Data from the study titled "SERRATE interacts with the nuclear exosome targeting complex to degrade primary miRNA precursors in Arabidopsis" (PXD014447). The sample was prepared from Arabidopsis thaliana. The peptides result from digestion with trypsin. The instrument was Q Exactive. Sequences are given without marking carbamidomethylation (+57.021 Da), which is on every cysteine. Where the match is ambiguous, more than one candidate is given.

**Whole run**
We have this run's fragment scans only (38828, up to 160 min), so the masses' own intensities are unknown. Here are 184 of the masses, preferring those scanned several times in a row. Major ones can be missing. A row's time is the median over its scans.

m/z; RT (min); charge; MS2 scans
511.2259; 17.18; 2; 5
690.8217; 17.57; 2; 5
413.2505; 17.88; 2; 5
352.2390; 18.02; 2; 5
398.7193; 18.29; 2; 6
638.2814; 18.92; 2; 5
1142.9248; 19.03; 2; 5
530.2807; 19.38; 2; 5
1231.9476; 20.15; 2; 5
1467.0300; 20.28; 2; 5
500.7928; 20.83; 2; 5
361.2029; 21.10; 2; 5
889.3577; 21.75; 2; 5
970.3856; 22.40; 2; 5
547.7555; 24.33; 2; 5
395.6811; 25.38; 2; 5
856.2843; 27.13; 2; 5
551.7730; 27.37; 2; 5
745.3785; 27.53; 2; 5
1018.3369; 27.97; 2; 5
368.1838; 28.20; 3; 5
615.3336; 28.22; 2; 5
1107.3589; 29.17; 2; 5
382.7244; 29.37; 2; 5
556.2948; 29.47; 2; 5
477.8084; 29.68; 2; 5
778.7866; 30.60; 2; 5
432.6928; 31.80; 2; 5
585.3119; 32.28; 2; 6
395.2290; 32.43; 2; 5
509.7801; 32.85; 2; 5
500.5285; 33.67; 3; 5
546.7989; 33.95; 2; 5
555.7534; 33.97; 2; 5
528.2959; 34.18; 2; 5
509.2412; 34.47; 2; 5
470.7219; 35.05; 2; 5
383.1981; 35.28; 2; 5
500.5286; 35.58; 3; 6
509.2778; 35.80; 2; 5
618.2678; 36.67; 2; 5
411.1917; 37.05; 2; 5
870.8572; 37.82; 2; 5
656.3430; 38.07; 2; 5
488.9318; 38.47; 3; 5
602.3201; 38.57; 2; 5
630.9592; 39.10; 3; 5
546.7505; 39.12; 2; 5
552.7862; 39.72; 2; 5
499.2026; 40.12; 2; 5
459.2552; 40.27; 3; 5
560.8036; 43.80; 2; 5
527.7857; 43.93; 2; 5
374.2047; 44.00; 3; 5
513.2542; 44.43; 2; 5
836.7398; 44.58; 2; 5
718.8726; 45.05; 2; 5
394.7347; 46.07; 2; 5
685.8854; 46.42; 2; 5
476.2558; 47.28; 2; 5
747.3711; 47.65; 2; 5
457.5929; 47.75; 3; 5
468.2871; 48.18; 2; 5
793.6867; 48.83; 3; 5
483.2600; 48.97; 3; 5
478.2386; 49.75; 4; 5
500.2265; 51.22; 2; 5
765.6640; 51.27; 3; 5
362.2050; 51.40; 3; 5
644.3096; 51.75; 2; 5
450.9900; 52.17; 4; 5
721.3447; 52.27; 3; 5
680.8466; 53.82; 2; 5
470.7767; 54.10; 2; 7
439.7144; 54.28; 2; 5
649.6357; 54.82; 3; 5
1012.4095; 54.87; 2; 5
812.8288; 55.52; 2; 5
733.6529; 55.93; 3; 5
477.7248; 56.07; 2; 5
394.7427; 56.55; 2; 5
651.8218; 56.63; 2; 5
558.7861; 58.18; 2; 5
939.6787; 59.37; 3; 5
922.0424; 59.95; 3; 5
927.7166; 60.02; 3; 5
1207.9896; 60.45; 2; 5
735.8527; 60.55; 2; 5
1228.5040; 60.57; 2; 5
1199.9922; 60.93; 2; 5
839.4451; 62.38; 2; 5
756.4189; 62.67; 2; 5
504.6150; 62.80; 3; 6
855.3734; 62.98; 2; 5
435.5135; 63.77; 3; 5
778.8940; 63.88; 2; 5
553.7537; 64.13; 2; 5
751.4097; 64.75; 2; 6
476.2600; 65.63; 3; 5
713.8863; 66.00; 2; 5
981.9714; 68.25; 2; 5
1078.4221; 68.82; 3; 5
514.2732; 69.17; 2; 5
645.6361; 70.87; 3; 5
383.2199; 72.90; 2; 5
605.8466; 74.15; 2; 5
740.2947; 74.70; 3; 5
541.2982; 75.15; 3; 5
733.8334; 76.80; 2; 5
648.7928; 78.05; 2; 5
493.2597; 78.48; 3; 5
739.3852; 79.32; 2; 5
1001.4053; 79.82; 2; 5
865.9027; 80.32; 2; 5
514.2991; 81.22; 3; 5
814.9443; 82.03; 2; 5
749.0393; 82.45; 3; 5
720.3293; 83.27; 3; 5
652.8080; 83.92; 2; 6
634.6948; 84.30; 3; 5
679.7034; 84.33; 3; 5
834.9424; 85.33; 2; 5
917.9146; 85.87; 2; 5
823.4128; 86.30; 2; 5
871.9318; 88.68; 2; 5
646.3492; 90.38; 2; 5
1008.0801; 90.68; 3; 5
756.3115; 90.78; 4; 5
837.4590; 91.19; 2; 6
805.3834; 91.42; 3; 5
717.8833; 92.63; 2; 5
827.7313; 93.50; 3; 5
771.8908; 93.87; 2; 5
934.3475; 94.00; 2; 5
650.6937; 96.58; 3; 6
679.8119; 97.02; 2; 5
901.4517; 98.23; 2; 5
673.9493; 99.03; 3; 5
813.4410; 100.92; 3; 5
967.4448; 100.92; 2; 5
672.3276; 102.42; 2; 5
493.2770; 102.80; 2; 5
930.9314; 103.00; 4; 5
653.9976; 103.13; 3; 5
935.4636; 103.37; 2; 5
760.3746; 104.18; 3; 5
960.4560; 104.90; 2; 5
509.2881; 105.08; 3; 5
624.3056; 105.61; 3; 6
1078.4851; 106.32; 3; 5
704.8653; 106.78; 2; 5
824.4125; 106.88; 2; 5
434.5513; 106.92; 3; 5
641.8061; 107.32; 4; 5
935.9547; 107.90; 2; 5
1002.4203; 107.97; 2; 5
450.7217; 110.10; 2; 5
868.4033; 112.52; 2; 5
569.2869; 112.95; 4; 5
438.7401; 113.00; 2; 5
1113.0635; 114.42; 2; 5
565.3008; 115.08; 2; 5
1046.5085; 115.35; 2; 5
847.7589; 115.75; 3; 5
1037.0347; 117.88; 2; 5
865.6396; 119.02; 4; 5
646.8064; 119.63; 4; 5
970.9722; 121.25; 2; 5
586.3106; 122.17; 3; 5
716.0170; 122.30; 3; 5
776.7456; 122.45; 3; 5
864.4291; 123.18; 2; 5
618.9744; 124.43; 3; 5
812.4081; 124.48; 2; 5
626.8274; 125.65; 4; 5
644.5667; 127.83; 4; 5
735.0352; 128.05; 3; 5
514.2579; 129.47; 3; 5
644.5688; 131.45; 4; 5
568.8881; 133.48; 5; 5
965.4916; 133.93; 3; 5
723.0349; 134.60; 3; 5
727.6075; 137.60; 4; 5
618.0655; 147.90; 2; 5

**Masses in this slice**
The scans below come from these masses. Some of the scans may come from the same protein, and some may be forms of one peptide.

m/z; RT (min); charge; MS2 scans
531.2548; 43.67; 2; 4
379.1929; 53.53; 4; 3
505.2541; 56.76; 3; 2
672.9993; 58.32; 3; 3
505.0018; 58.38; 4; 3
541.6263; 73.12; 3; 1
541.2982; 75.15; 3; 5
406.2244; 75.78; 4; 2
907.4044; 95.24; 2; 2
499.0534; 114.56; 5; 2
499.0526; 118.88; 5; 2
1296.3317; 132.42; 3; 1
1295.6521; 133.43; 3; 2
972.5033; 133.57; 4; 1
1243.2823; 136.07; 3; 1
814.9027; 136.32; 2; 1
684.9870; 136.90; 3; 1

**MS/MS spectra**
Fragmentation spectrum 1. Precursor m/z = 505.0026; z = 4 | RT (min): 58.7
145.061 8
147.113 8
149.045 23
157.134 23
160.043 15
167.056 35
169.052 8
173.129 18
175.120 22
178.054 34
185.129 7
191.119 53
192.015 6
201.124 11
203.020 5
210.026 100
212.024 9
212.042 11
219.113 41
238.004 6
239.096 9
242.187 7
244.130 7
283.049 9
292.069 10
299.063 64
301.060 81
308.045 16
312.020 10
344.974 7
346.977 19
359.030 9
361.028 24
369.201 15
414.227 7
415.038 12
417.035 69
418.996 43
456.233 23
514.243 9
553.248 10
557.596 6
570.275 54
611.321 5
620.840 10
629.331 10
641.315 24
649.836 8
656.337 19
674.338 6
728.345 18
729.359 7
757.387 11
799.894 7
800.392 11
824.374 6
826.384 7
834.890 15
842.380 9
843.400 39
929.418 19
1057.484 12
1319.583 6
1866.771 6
Peptide: FAISGQDKLQSNSANSGHR
ID confidence: very high, 99%
From: At4g10100 (At4g10110, Q8GW25)
Peak annotations: 175.12 y1 | 191.12 a2 | 219.11 b2 | 369.20 y3 | 456.23 y4 | 553.25 y5-NH3 | 570.28 y5 | 641.32 y6 | 649.84 y12^2 | 728.35 y7 | 799.89 y15^2 | 800.39 y15^2 iso1 | 824.37 y8-H2O | 834.89 y16-NH3^2 | 842.38 y8 | 843.40 y16^2 | 929.42 y9 | 1057.48 y10

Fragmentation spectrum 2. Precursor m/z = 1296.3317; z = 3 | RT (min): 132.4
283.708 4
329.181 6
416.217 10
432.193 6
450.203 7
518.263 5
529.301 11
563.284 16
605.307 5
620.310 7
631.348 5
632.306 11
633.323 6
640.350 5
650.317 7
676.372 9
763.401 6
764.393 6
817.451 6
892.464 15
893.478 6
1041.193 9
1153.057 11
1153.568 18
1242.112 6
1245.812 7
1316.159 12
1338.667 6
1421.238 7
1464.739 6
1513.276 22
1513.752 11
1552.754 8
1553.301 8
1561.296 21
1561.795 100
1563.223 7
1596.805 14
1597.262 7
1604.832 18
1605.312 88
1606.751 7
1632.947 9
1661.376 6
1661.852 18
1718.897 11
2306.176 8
Peptide: FSSQLISPPSPLPLDYTQ[+0.9840]EPPPPGVSNGASLEYSRR via the M+2 peak
ID confidence: high, 90%
From: At4g10100 (At4g10110, Q8GW25)
Peak annotations: 416.22 internal SSQL | 432.19 b4-H2O | 450.20 b4 | 563.28 b5 | 620.31 y11^2 | 676.37 b6 | 763.40 b7 | 892.46 y17^2 | 1153.57 y21^2 | 1316.16 y24^2 | 1338.67 y12 | 1421.24 y26^2 | 1464.74 y27^2 | 1513.28 y28^2 | 1552.75 y29-H2O^2 | 1553.30 y29-NH3^2 | 1561.80 y29^2 | 1596.81 y30-NH3^2 | 1605.31 y30^2 | 1661.85 y31^2

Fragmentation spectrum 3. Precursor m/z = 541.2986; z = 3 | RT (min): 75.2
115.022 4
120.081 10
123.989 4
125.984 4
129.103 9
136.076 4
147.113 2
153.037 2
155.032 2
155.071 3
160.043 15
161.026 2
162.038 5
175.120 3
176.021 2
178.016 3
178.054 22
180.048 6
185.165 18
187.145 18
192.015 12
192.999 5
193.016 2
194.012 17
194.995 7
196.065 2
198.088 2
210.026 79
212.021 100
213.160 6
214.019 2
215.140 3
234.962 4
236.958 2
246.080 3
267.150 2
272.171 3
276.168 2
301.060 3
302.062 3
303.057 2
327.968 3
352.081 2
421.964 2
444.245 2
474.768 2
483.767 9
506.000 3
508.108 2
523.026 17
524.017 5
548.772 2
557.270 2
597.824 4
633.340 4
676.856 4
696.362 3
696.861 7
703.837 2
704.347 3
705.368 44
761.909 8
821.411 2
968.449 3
Peptide: VLGSALDSINHSRPR
ID confidence: very high, 99%
From: At4g10100 (At4g10110, Q8GW25)
Peak annotations: 175.12 y1 | 185.17 a2 | 213.16 b2 | 272.17 y2 | 483.77 y8^2 | 597.82 y10^2 | 633.34 y11^2 | 676.86 y12^2 | 696.36 y13-H2O^2 | 696.86 y13-NH3^2 | 705.37 y13^2 | 761.91 y14^2

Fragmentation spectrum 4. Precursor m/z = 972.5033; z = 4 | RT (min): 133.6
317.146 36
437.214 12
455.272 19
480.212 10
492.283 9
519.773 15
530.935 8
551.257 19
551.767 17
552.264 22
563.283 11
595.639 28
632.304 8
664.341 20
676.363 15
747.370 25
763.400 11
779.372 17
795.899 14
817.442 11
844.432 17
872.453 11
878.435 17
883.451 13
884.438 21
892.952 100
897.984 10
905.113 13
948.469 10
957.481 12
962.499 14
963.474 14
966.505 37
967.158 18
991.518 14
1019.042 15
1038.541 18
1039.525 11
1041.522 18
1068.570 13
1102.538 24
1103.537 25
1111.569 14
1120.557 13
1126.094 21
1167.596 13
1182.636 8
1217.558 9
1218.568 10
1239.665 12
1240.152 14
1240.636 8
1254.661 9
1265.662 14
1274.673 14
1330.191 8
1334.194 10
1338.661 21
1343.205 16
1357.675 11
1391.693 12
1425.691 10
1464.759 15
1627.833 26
Peptide: FSSQLISPPSPLPLDYTQEPPPPGVSN[+0.9840]GASLEYSRR via the M+2 peak
ID confidence: low, 60%
From: At4g10100 (At4g10110, Q8GW25), if the peptide is right
Peak annotations: 492.28 internal PPSPL | 519.77 y9^2 | 530.94 y15^3 | 563.28 b5 | 595.64 y17^3 | 676.36 b6 | 747.37 y14^2 | 763.40 b7 | 795.90 y15^2 | 844.43 y16^2 | 884.44 y17-NH3^2 | 892.95 y17^2 | 948.47 y18-H2O^2 | 957.48 y18^2 | 1038.54 y9 | 1041.52 y29^3 | 1254.66 b12

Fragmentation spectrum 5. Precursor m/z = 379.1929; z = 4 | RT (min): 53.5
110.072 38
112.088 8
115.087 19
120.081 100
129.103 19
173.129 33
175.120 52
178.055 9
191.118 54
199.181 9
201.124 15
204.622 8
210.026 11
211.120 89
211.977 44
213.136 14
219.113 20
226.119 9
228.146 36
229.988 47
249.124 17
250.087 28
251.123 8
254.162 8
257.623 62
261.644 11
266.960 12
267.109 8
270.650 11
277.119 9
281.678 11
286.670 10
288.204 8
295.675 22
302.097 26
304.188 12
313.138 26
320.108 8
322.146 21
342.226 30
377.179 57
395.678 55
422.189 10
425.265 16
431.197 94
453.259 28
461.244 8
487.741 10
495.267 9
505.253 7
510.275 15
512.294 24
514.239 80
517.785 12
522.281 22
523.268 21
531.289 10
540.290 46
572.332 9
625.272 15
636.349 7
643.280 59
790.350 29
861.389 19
Peptide: ARPQSLAFEHSDR
ID confidence: very high, 99%
From: At4g10100 (At4g10110, Q8GW25)
Peak annotations: 110.07 immonium H | 112.09 immonium R-NH3 | 120.08 immonium F | 173.13 internal SL-CO | 175.12 y1 | 191.12 internal AF-CO | 201.12 internal SL | 211.12 b2-NH3 | 219.11 internal AF | 226.12 internal PQ | 228.15 b2 | 249.12 internal FE-CO | 254.16 internal RP | 257.62 y4^2 | 261.64 b5-H2O^2 | 267.11 internal EH | 270.65 b5^2 | 277.12 internal FE | 313.14 y5-H2O^2 | 322.15 y5^2 | 377.18 y3 | 395.68 y6^2 | 422.19 y7-H2O^2 | 425.27 a4 | 431.20 y7^2 | 453.26 b4 | 461.24 internal LAFE | 487.74 y8^2 | 505.25 p^3 | 512.29 a5 | 514.24 y4 | 522.28 b5-H2O | 523.27 b5-NH3 | 540.29 b5 | 625.27 y5-H2O | 636.35 b6-NH3 | 643.28 y5 | 790.35 y6 | 861.39 y7

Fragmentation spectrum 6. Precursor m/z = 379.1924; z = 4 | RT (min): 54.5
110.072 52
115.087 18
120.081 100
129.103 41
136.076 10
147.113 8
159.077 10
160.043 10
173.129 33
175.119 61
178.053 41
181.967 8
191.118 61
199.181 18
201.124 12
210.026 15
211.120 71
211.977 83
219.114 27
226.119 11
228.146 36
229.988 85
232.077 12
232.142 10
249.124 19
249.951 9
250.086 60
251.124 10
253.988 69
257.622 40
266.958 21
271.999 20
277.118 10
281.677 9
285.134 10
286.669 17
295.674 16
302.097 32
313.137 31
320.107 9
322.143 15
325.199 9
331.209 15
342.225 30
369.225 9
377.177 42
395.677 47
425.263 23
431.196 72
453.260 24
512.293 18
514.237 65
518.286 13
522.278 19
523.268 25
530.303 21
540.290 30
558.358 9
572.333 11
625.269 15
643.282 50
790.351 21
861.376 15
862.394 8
Same precursor as scan 5. The peaks in common include scan 5's y4, y4^2, y5, y5^2, y6, y6^2, y7 and y7^2.
Peptide: ARPQSLAFEHSDR
ID confidence: very high, 99%
From: At4g10100 (At4g10110, Q8GW25)
Peak annotations: 110.07 immonium H | 120.08 immonium F | 173.13 internal SL-CO | 175.12 y1 | 191.12 internal AF-CO | 201.12 internal SL | 211.12 b2-NH3 | 219.11 internal AF | 226.12 internal PQ | 228.15 b2 | 249.12 internal FE-CO | 257.62 y4^2 | 277.12 internal FE | 313.14 y5-H2O^2 | 322.14 y5^2 | 325.20 b3 | 377.18 y3 | 395.68 y6^2 | 425.26 a4 | 431.20 y7^2 | 453.26 b4 | 512.29 a5 | 514.24 y4 | 522.28 b5-H2O | 523.27 b5-NH3 | 540.29 b5 | 625.27 y5-H2O | 643.28 y5 | 790.35 y6 | 861.38 y7

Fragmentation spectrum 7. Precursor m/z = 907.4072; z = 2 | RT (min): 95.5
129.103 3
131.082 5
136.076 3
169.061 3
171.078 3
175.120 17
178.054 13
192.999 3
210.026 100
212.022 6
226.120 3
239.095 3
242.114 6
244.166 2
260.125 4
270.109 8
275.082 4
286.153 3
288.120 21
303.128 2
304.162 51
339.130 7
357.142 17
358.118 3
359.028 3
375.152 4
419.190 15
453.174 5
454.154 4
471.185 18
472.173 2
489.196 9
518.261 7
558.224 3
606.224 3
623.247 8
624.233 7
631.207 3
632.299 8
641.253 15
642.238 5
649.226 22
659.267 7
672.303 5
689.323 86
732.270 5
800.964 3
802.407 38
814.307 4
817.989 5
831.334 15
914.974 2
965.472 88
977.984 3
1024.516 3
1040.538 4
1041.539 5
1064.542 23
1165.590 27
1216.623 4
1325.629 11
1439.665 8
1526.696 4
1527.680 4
Peptide: [+42.0106]-SGTSNCTVYIGNVDER
ID confidence: very high, 99%
From: At4g10100 (At4g10110, Q8GW25)
Peak annotations: 136.08 immonium Y | 169.06 b2-H2O | 175.12 y1 | 260.13 a3 | 270.11 b3-H2O | 275.08 internal NC | 286.15 y2-H2O | 288.12 b3 | 303.13 internal TSN | 304.16 y2 | 357.14 b4-H2O | 375.15 b4 | 419.19 y3 | 471.19 b5-H2O | 472.17 b5-NH3 | 489.20 b5 | 518.26 y4 | 632.30 y5 | 649.23 b6 | 672.30 y6-NH3 | 689.32 y6 | 732.27 b7-H2O | 802.41 y7 | 831.33 b8-H2O | 965.47 y8 | 1064.54 y9 | 1165.59 y10 | 1325.63 y11 | 1439.67 y12 | 1526.70 y13

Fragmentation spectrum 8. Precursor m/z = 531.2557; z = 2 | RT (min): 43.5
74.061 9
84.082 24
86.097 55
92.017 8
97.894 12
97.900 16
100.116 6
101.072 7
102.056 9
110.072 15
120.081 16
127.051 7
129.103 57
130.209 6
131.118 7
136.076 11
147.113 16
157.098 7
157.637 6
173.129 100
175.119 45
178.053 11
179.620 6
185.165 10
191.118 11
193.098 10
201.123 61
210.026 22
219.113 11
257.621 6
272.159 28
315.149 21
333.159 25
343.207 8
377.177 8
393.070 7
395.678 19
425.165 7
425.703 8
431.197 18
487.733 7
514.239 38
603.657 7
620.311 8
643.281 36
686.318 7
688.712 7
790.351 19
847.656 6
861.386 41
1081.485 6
Relative to scan 6, this peptide measures about 452.24 Da lighter. Recurring here: scan 6's y3, y4, y4^2, y5, y6, y6^2, y7 and y7^2.
Peptide: SLAFEHSDR
ID confidence: very high, 99%
From: At4g10100 (At4g10110, Q8GW25)
Peak annotations: 86.10 immonium L/I | 102.06 immonium E | 110.07 immonium H | 120.08 immonium F | 173.13 a2 | 175.12 y1 | 191.12 internal AF-CO | 201.12 b2 | 219.11 internal AF | 257.62 y4^2 | 272.16 b3 | 377.18 y3 | 395.68 y6^2 | 431.20 y7^2 | 487.73 y8^2 | 514.24 y4 | 643.28 y5 | 790.35 y6 | 861.39 y7

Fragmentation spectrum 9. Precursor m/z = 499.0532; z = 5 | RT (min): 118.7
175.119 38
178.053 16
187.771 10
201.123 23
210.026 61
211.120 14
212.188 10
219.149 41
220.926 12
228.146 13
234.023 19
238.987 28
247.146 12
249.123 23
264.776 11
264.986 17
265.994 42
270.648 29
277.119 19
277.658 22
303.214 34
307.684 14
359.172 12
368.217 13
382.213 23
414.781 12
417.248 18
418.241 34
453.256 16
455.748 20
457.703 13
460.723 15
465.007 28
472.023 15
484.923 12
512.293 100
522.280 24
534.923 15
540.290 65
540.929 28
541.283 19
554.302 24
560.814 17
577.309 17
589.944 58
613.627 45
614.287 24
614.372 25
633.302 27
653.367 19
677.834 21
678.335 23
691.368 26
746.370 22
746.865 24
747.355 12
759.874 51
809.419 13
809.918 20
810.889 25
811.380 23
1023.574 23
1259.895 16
Against scan 5, this peptide measures about 977.49 Da heavier. Shared peaks include that scan's b2, b4, b5, b5^2 and y1. Moved by the same mass, divided by the ion's charge: that scan's y4^2 to 746.37 (y12^2 here), y5^2 to 810.89 (y13^2 here).
Peptide: ARPQSLAFEHSDRAAYHHLER
ID confidence: very high, 99%
From: At4g10100 (At4g10110, Q8GW25)
Peak annotations: 175.12 y1 | 211.12 b2-NH3 | 228.15 b2 | 270.65 b5^2 | 277.66 y4^2 | 417.25 y3 | 453.26 b4 | 512.29 a5 | 522.28 b5-H2O | 540.29 b5 | 540.93 y13^3 | 554.30 y4 | 589.94 y14^3 | 613.63 y15^3 | 653.37 b6 | 677.83 y11^2 | 678.34 y11^2 iso1 | 691.37 y5 | 746.37 y12^2 | 810.89 y13^2

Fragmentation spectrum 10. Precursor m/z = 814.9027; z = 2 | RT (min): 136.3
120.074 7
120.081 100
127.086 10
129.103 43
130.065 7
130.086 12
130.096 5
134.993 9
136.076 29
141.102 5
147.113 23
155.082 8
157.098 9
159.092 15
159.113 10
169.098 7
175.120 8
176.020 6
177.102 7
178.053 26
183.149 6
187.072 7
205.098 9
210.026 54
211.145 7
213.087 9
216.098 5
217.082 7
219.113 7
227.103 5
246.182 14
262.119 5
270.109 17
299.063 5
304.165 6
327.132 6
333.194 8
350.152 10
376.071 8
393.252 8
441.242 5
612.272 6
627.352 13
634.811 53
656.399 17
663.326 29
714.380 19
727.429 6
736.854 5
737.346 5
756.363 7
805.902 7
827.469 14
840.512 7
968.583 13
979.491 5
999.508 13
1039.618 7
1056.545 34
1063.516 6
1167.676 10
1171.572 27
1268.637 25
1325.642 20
Peptide: VGFGPDGGDLSSFFVK
ID confidence: very high, 99%
From: Fasciclin-like arabinogalactan protein 1 (FLA1, Q9FM65)
Peak annotations: 120.08 immonium F | 127.09 internal GP-CO | 129.10 a2 | 130.09 y1-NH3 | 147.11 y1 | 155.08 internal GP | 157.10 b2 | 177.10 internal GF-CO | 205.10 internal GF | 213.09 internal PD | 246.18 y2 | 262.12 internal GFG | 270.11 internal GPD | 304.17 b3 | 327.13 internal GPDG | 393.25 y3 | 612.27 b7-H2O | 627.35 y5 | 634.81 y12^2 | 663.33 y13^2 | 714.38 y6 | 736.85 y14^2 | 756.36 y15-H2O^2 | 805.90 p-H2O^2 | 827.47 y7 | 999.51 y9 | 1056.55 y10 | 1171.57 y11 | 1268.64 y12 | 1325.64 y13
Apparently also in the isolation window: FAMLGAAGAIAPEILGK [z=2] - 219.11 b2 | 350.15 b3 | 656.40 y6 | 968.58 y10 | 1039.62 y11 | 1167.68 y13

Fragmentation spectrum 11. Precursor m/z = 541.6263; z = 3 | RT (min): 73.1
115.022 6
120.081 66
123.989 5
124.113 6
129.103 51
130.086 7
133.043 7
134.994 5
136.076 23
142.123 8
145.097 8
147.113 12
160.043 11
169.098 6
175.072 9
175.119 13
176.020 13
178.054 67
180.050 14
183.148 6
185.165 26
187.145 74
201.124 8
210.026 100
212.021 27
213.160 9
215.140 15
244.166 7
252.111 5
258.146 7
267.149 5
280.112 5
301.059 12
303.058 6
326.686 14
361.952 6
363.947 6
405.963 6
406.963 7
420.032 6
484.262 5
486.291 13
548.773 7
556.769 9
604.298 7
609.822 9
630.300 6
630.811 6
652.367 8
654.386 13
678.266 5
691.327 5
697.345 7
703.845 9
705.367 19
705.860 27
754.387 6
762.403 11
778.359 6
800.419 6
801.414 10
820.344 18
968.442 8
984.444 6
Against scan 3, this peptide measures about 0.98 Da heavier. Shared peaks include scan 3's b2 and y1. Moved by the same mass, divided by the ion's charge: scan 3's y8^2 to 484.26, y13^2 to 705.86, y14^2 to 762.40.
Peptide: VLGSALDSIN[+0.9840]HSRPR
ID confidence: low, 60%
From: At4g10100 (At4g10110, Q8GW25), if the peptide is right
Peak annotations: 175.12 y1 | 185.17 a2 | 213.16 b2 | 326.69 y5^2 | 484.26 y8^2 | 652.37 y5 | 697.35 y13-NH3^2 | 705.86 y13^2 | 762.40 y14^2

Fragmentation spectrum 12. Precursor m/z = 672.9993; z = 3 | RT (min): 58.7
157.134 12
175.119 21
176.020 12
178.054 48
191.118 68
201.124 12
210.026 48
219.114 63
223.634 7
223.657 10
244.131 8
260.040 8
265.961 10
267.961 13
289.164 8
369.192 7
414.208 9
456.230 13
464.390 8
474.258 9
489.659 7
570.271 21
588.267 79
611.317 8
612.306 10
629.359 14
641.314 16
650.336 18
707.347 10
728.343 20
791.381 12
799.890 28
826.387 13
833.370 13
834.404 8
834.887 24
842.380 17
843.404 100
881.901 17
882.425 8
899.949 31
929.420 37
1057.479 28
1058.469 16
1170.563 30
Same neutral mass as scan 1, at another charge and at about the same time. Shared peaks include scan 1's y5, y6, y7, y8, y9, y10, y15^2 and y16^2.
Peptide: FAISGQDKLQSNSANSGHR
ID confidence: very high, 99%
From: At4g10100 (At4g10110, Q8GW25)
Peak annotations: 175.12 y1 | 191.12 a2 | 201.12 internal IS | 219.11 b2 | 244.13 internal DK | 456.23 y4 | 570.27 y5 | 641.31 y6 | 707.35 y13^2 | 728.34 y7 | 791.38 y15-NH3^2 | 799.89 y15^2 | 834.40 y16-H2O^2 | 834.89 y16-NH3^2 | 842.38 y8 | 843.40 y16^2 | 899.95 y17^2 | 929.42 y9 | 1057.48 y10 | 1170.56 y11

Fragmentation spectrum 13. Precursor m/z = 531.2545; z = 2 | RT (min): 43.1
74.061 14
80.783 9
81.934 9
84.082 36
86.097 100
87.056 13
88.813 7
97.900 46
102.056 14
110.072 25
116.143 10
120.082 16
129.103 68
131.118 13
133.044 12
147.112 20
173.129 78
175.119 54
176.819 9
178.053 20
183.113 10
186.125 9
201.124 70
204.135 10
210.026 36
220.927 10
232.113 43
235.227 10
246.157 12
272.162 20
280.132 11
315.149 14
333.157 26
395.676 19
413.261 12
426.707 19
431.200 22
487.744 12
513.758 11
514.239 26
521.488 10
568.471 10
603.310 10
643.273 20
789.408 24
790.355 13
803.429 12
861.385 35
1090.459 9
The same precursor as scan 8 and at about the same time. Shared peaks include scan 8's y1, y4, y5, y6, y6^2, y7, y7^2 and y8^2.
Peptide: SLAFEHSDR
ID confidence: very high, 99%
From: At4g10100 (At4g10110, Q8GW25)
Peak annotations: 86.10 immonium L/I | 102.06 immonium E | 110.07 immonium H | 120.08 immonium F | 173.13 a2 | 175.12 y1 | 183.11 b2-H2O | 201.12 b2 | 272.16 b3 | 395.68 y6^2 | 431.20 y7^2 | 487.74 y8^2 | 514.24 y4 | 643.27 y5 | 790.36 y6 | 861.39 y7

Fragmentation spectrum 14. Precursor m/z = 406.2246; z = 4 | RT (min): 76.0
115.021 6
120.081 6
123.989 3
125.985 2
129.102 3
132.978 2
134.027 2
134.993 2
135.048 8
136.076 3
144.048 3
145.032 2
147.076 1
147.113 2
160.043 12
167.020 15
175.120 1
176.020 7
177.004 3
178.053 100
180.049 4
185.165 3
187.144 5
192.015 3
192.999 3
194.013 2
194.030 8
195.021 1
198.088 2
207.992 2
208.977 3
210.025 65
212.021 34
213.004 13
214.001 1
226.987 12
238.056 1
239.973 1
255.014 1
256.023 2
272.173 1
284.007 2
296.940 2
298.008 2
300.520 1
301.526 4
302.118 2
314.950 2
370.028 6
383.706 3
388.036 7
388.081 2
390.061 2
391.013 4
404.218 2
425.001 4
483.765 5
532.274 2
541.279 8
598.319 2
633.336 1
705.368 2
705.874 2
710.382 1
The same neutral mass as scan 3, in a different charge state. Shared peaks include that scan's y1, y2, y8^2, y11^2 and y13^2.
Peptide: VLGSALDSINHSRPR
ID confidence: high, 90%
From: At4g10100 (At4g10110, Q8GW25)
Peak annotations: 175.12 y1 | 185.17 a2 | 272.17 y2 | 383.71 y6^2 | 483.77 y8^2 | 532.27 y9-H2O^2 | 541.28 y9^2 | 633.34 y11^2 | 705.37 y13^2 | 705.87 y13^2 iso1

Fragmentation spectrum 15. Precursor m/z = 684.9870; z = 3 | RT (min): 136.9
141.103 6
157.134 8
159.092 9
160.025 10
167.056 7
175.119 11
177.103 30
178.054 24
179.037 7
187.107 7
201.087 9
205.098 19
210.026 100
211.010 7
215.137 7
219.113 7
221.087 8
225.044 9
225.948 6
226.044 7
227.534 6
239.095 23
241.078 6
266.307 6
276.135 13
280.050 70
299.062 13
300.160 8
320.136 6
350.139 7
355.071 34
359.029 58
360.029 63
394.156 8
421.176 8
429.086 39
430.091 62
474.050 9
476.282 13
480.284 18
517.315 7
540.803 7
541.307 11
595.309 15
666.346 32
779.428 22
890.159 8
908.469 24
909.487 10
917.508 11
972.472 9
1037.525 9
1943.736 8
Peptide: GFAFAEYETEEIADYAVK
ID confidence: high, 90%
From: At4g10100 (At4g10110, Q8GW25)
Peak annotations: 177.10 a2 | 205.10 b2 | 276.14 b3 | 480.28 y4 | 595.31 y5 | 666.35 y6 | 779.43 y7 | 908.47 y8 | 1037.53 y9

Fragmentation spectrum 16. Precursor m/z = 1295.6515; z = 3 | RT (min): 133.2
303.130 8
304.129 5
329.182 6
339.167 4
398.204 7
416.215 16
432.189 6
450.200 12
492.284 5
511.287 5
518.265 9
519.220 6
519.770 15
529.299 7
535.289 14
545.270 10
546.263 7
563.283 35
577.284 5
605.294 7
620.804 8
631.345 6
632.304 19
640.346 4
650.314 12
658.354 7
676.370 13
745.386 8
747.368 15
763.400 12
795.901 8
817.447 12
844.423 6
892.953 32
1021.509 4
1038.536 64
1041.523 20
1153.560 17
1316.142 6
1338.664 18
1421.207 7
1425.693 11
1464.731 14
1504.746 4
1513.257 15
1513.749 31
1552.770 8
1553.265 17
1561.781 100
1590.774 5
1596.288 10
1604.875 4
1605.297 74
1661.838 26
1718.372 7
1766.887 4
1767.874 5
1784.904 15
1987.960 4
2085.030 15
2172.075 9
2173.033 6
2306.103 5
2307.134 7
Peptide: FSSQLISPPSPLPLDYTQEPPPPGVSN[+0.9840]GASLEYSRR
ID confidence: high, 90%
From: At4g10100 (At4g10110, Q8GW25)
Peak annotations: 303.13 internal SSQ | 304.13 b3-H2O | 329.18 internal SQL | 416.22 internal SSQL | 432.19 b4-H2O | 450.20 b4 | 492.28 internal PPSPL | 519.77 y9^2 | 535.29 a5 | 545.27 b5-H2O | 546.26 b5-NH3 | 563.28 b5 | 577.28 y10^2 | 620.80 y11^2 | 658.35 b6-H2O | 676.37 b6 | 745.39 b7-H2O | 747.37 y14^2 | 763.40 b7 | 795.90 y15^2 | 844.42 y16^2 | 892.95 y17^2 | 1021.51 y19^2 | 1038.54 y9 | 1153.56 y10 | 1316.14 y24^2 | 1421.21 y26^2 | 1464.73 y27^2 | 1504.75 y28-NH3^2 | 1513.26 y28^2 | 1513.75 y28^2 iso1 | 1552.77 y29-H2O^2 | 1553.27 y29-NH3^2 | 1561.78 y29^2 | 1590.77 y15 | 1596.29 y30-H2O^2 | 1605.30 y30^2 | 1661.84 y31^2 | 1718.37 y32^2 | 1766.89 y17-H2O | 1767.87 y17-NH3 | 1784.90 y17 | 2306.10 y21

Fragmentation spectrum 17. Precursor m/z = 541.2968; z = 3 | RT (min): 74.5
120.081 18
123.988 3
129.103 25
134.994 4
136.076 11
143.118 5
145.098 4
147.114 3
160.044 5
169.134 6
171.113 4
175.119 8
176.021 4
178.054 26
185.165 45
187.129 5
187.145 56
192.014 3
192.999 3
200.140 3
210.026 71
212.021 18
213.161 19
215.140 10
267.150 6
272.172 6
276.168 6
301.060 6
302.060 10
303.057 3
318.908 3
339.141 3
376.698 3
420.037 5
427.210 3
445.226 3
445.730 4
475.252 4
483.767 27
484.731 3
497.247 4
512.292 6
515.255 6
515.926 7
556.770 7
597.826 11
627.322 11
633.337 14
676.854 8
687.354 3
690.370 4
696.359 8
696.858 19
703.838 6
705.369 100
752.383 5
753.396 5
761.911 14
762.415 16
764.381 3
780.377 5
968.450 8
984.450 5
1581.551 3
The same neutral mass as scan 14, at another charge. The peaks in common include scan 14's y1, y2, y8^2, y11^2 and y13^2.
Peptide: VLGSALDSINHSRPR
ID confidence: very high, 99%
From: At4g10100 (At4g10110, Q8GW25)
Peak annotations: 175.12 y1 | 185.17 a2 | 213.16 b2 | 272.17 y2 | 339.14 internal NHS | 475.25 y8-NH3^2 | 483.77 y8^2 | 597.83 y10^2 | 633.34 y11^2 | 676.85 y12^2 | 696.36 y13-H2O^2 | 696.86 y13-NH3^2 | 705.37 y13^2 | 753.40 y14-NH3^2 | 761.91 y14^2 | 762.42 y14^2 iso1

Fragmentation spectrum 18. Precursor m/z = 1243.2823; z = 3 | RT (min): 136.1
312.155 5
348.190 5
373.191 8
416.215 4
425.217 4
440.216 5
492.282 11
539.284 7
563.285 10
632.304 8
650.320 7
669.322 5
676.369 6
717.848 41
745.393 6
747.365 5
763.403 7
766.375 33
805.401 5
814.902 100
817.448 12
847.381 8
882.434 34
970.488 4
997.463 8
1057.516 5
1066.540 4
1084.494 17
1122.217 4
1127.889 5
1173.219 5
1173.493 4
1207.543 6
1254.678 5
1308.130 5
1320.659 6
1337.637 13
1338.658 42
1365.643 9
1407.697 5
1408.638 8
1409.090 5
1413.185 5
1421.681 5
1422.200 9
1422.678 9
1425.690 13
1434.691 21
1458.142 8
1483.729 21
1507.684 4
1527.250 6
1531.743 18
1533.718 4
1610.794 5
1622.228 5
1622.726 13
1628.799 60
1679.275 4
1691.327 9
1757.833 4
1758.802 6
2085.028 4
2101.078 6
Compared with scan 16, the neutral mass is about 157.11 Da lighter. Shared peaks include that scan's b5, b6 and b7.
Peptide: FSSQLISPPSPLPLDYTQEPPPPGVSNGASLEYSR
ID confidence: low, 60%
From: At4g10100 (At4g10110, Q8GW25), if the peptide is right
Peak annotations: 425.22 y3 | 563.29 b5 | 650.32 y5-NH3 | 676.37 b6 | 745.39 b7-H2O | 763.40 b7 | 805.40 y16-H2O^2 | 882.43 y8 | 1254.68 b12 | 1425.69 y27-H2O^2 | 1610.79 y16-NH3 | 2101.08 b19

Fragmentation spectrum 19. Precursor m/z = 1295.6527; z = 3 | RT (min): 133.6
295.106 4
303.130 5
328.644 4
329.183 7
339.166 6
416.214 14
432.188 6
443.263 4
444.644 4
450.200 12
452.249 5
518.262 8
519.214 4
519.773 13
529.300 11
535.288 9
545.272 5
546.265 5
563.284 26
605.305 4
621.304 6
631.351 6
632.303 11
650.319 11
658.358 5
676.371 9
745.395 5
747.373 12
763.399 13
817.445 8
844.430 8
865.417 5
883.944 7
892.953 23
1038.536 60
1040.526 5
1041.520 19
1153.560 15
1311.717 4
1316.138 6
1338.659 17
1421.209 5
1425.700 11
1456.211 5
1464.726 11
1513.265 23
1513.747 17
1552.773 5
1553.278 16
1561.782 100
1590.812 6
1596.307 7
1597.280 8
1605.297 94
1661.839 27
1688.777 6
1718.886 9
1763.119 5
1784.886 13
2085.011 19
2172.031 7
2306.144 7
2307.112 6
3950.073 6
The same precursor as scan 16 and at about the same time. The peaks in common include that scan's y17^2, y24^2, y26^2, y27^2, y28^2, y29^2, y30^2 and y31^2.
Peptide: FSSQLISPPSPLPLDYTQEPPPPGVSN[+0.9840]GASLEYSRR
ID confidence: high, 85%
From: At4g10100 (At4g10110, Q8GW25)
Peak annotations: 303.13 internal SSQ | 329.18 internal SQL | 416.21 internal SSQL | 432.19 b4-H2O | 450.20 b4 | 519.77 y9^2 | 535.29 a5 | 545.27 b5-H2O | 563.28 b5 | 658.36 b6-H2O | 676.37 b6 | 745.40 b7-H2O | 747.37 y14^2 | 763.40 b7 | 844.43 y16^2 | 883.94 y17-H2O^2 | 892.95 y17^2 | 1038.54 y9 | 1153.56 y10 | 1316.14 y24^2 | 1421.21 y26^2 | 1456.21 y27-NH3^2 | 1464.73 y27^2 | 1513.27 y28^2 | 1552.77 y29-H2O^2 | 1553.28 y29-NH3^2 | 1561.78 y29^2 | 1596.31 y30-H2O^2 | 1605.30 y30^2 | 1661.84 y31^2 | 1784.89 y17

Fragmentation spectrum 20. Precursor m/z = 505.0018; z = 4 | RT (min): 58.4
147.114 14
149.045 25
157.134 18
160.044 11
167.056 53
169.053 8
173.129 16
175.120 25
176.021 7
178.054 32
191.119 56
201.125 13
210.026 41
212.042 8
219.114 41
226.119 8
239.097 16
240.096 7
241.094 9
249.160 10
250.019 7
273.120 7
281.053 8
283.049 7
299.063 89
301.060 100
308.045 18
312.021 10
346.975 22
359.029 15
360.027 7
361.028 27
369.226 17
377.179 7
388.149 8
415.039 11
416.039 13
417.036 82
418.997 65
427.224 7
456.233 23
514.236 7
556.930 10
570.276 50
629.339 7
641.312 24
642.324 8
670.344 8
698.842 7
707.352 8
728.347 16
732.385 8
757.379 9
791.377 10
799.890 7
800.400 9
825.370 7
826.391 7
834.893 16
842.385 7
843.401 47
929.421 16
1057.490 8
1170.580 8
The same neutral mass as scan 12, at another charge and at about the same time. Recurring here: that scan's y6, y7, y8, y9, y10, y13^2, y15^2 and y16^2.
Peptide: FAISGQDKLQSNSANSGHR
ID confidence: very high, 99%
From: At4g10100 (At4g10110, Q8GW25)
Peak annotations: 175.12 y1 | 191.12 a2 | 219.11 b2 | 273.12 internal SGQ | 388.15 internal SGQD | 456.23 y4 | 570.28 y5 | 641.31 y6 | 698.84 y13-NH3^2 | 707.35 y13^2 | 728.35 y7 | 791.38 y15-NH3^2 | 799.89 y15^2 | 825.37 y8-NH3 | 834.89 y16-NH3^2 | 842.39 y8 | 843.40 y16^2 | 929.42 y9 | 1057.49 y10

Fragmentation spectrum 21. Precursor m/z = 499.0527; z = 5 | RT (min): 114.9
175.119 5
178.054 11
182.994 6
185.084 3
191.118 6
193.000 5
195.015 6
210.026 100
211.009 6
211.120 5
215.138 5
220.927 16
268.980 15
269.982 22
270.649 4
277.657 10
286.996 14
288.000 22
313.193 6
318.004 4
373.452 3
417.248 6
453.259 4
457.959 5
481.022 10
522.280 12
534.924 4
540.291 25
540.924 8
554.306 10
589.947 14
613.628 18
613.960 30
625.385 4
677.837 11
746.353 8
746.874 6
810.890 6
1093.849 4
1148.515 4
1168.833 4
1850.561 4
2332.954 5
Same precursor as scan 9, but 4 min earlier. Recurring here: scan 9's y3, y4, y4^2, y11^2, y13^2, y13^3, y14^3 and y15^3.
Peptide: ARPQSLAFEHSDRAAYHHLER
ID confidence: very high, 99%
From: At4g10100 (At4g10110, Q8GW25)
Peak annotations: 175.12 y1 | 211.12 b2-NH3 | 270.65 b5^2 | 277.66 y4^2 | 417.25 y3 | 453.26 b4 | 522.28 b5-H2O | 540.29 b5 | 540.92 y13^3 | 554.31 y4 | 589.95 y14^3 | 613.63 y15^3 | 613.96 y15^3 iso1 | 677.84 y11^2 | 810.89 y13^2

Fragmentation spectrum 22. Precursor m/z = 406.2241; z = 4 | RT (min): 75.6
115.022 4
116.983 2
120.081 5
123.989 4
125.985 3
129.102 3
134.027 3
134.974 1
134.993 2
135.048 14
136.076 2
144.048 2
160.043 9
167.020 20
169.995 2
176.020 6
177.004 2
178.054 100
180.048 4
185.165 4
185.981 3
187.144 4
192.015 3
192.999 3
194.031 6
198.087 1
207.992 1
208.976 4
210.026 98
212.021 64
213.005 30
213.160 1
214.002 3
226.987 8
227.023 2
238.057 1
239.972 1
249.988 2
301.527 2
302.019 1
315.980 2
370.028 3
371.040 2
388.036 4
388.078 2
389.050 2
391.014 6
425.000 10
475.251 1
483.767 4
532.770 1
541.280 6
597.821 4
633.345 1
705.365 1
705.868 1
Same neutral mass as scan 17, in a different charge state. Shared peaks include scan 17's b2, y8^2, y11^2 and y13^2.
Peptide: VLGSALDSINHSRPR
ID confidence: high, 90%
From: At4g10100 (At4g10110, Q8GW25)
Peak annotations: 185.17 a2 | 213.16 b2 | 475.25 y8-NH3^2 | 483.77 y8^2 | 532.77 y9-NH3^2 | 541.28 y9^2 | 597.82 b12^2 | 633.35 y11^2 | 705.37 y13^2 | 705.87 y13^2 iso1

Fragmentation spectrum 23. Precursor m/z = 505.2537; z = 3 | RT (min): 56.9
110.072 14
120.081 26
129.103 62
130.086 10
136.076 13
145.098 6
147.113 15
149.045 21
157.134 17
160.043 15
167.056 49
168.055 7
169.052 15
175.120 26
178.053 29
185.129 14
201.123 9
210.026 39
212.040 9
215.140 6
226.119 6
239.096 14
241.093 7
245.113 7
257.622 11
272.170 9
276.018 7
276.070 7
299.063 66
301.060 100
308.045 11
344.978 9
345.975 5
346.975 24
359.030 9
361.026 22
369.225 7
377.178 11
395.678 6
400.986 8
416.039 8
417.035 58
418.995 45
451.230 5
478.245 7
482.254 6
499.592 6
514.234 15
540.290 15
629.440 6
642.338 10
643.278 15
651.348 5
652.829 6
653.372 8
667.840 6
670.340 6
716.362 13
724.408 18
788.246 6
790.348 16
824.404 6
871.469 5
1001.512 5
Same neutral mass as scan 6, at another charge, but 2 min later. Shared peaks include that scan's b5, y1, y3, y4, y4^2, y5, y6 and y6^2.
Peptide: ARPQSLAFEHSDR
ID confidence: very high, 99%
From: At4g10100 (At4g10110, Q8GW25)
Peak annotations: 110.07 immonium H | 120.08 immonium F | 175.12 y1 | 257.62 y4^2 | 377.18 y3 | 395.68 y6^2 | 514.23 y4 | 540.29 b5 | 643.28 y5 | 653.37 b6 | 724.41 b7 | 790.35 y6 | 871.47 b8

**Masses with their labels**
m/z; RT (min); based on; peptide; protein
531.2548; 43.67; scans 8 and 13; SLAFEHSDR; At4g10100 (Q8GW25)
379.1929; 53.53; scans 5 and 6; ARPQSLAFEHSDR; At4g10100 (Q8GW25)
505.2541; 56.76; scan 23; ARPQSLAFEHSDR; At4g10100 (Q8GW25)
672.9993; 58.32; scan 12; FAISGQDKLQSNSANSGHR; At4g10100 (Q8GW25)
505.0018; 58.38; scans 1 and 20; FAISGQDKLQSNSANSGHR; At4g10100 (Q8GW25)
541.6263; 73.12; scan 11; VLGSALDSIN[+0.9840]HSRPR (uncertain); At4g10100 (Q8GW25), if the peptide is right
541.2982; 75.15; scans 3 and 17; VLGSALDSINHSRPR; At4g10100 (Q8GW25)
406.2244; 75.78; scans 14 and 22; VLGSALDSINHSRPR; At4g10100 (Q8GW25)
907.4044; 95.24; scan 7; [+42.0106]-SGTSNCTVYIGNVDER; At4g10100 (Q8GW25)
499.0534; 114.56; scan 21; ARPQSLAFEHSDRAAYHHLER; At4g10100 (Q8GW25)
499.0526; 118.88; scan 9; ARPQSLAFEHSDRAAYHHLER; At4g10100 (Q8GW25)
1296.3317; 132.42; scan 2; FSSQLISPPSPLPLDYTQ[+0.9840]EPPPPGVSNGASLEYSRR via the M+2 peak; At4g10100 (Q8GW25)
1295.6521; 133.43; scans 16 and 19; FSSQLISPPSPLPLDYTQEPPPPGVSN[+0.9840]GASLEYSRR; At4g10100 (Q8GW25)
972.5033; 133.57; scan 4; FSSQLISPPSPLPLDYTQEPPPPGVSN[+0.9840]GASLEYSRR via the M+2 peak (uncertain); At4g10100 (Q8GW25), if the peptide is right
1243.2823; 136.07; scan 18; FSSQLISPPSPLPLDYTQEPPPPGVSNGASLEYSR (uncertain); At4g10100 (Q8GW25), if the peptide is right
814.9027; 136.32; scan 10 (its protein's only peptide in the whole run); VGFGPDGGDLSSFFVK; FLA1 (rests on one peptide)
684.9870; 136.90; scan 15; GFAFAEYETEEIADYAVK; At4g10100 (Q8GW25)

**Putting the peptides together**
- Scans 1, 2, 3, 5, 6, 7, 8, 9, 12, 13, 14, 15, 16, 17, 19, 20, 21, 22 and 23: 8 peptides of At4g10100 (At4g10110, Q8GW25). These scans cover residues 2-17, 49-66 and 81-171 of its 173 residues. Scans 4, 11 and 18 may belong here too.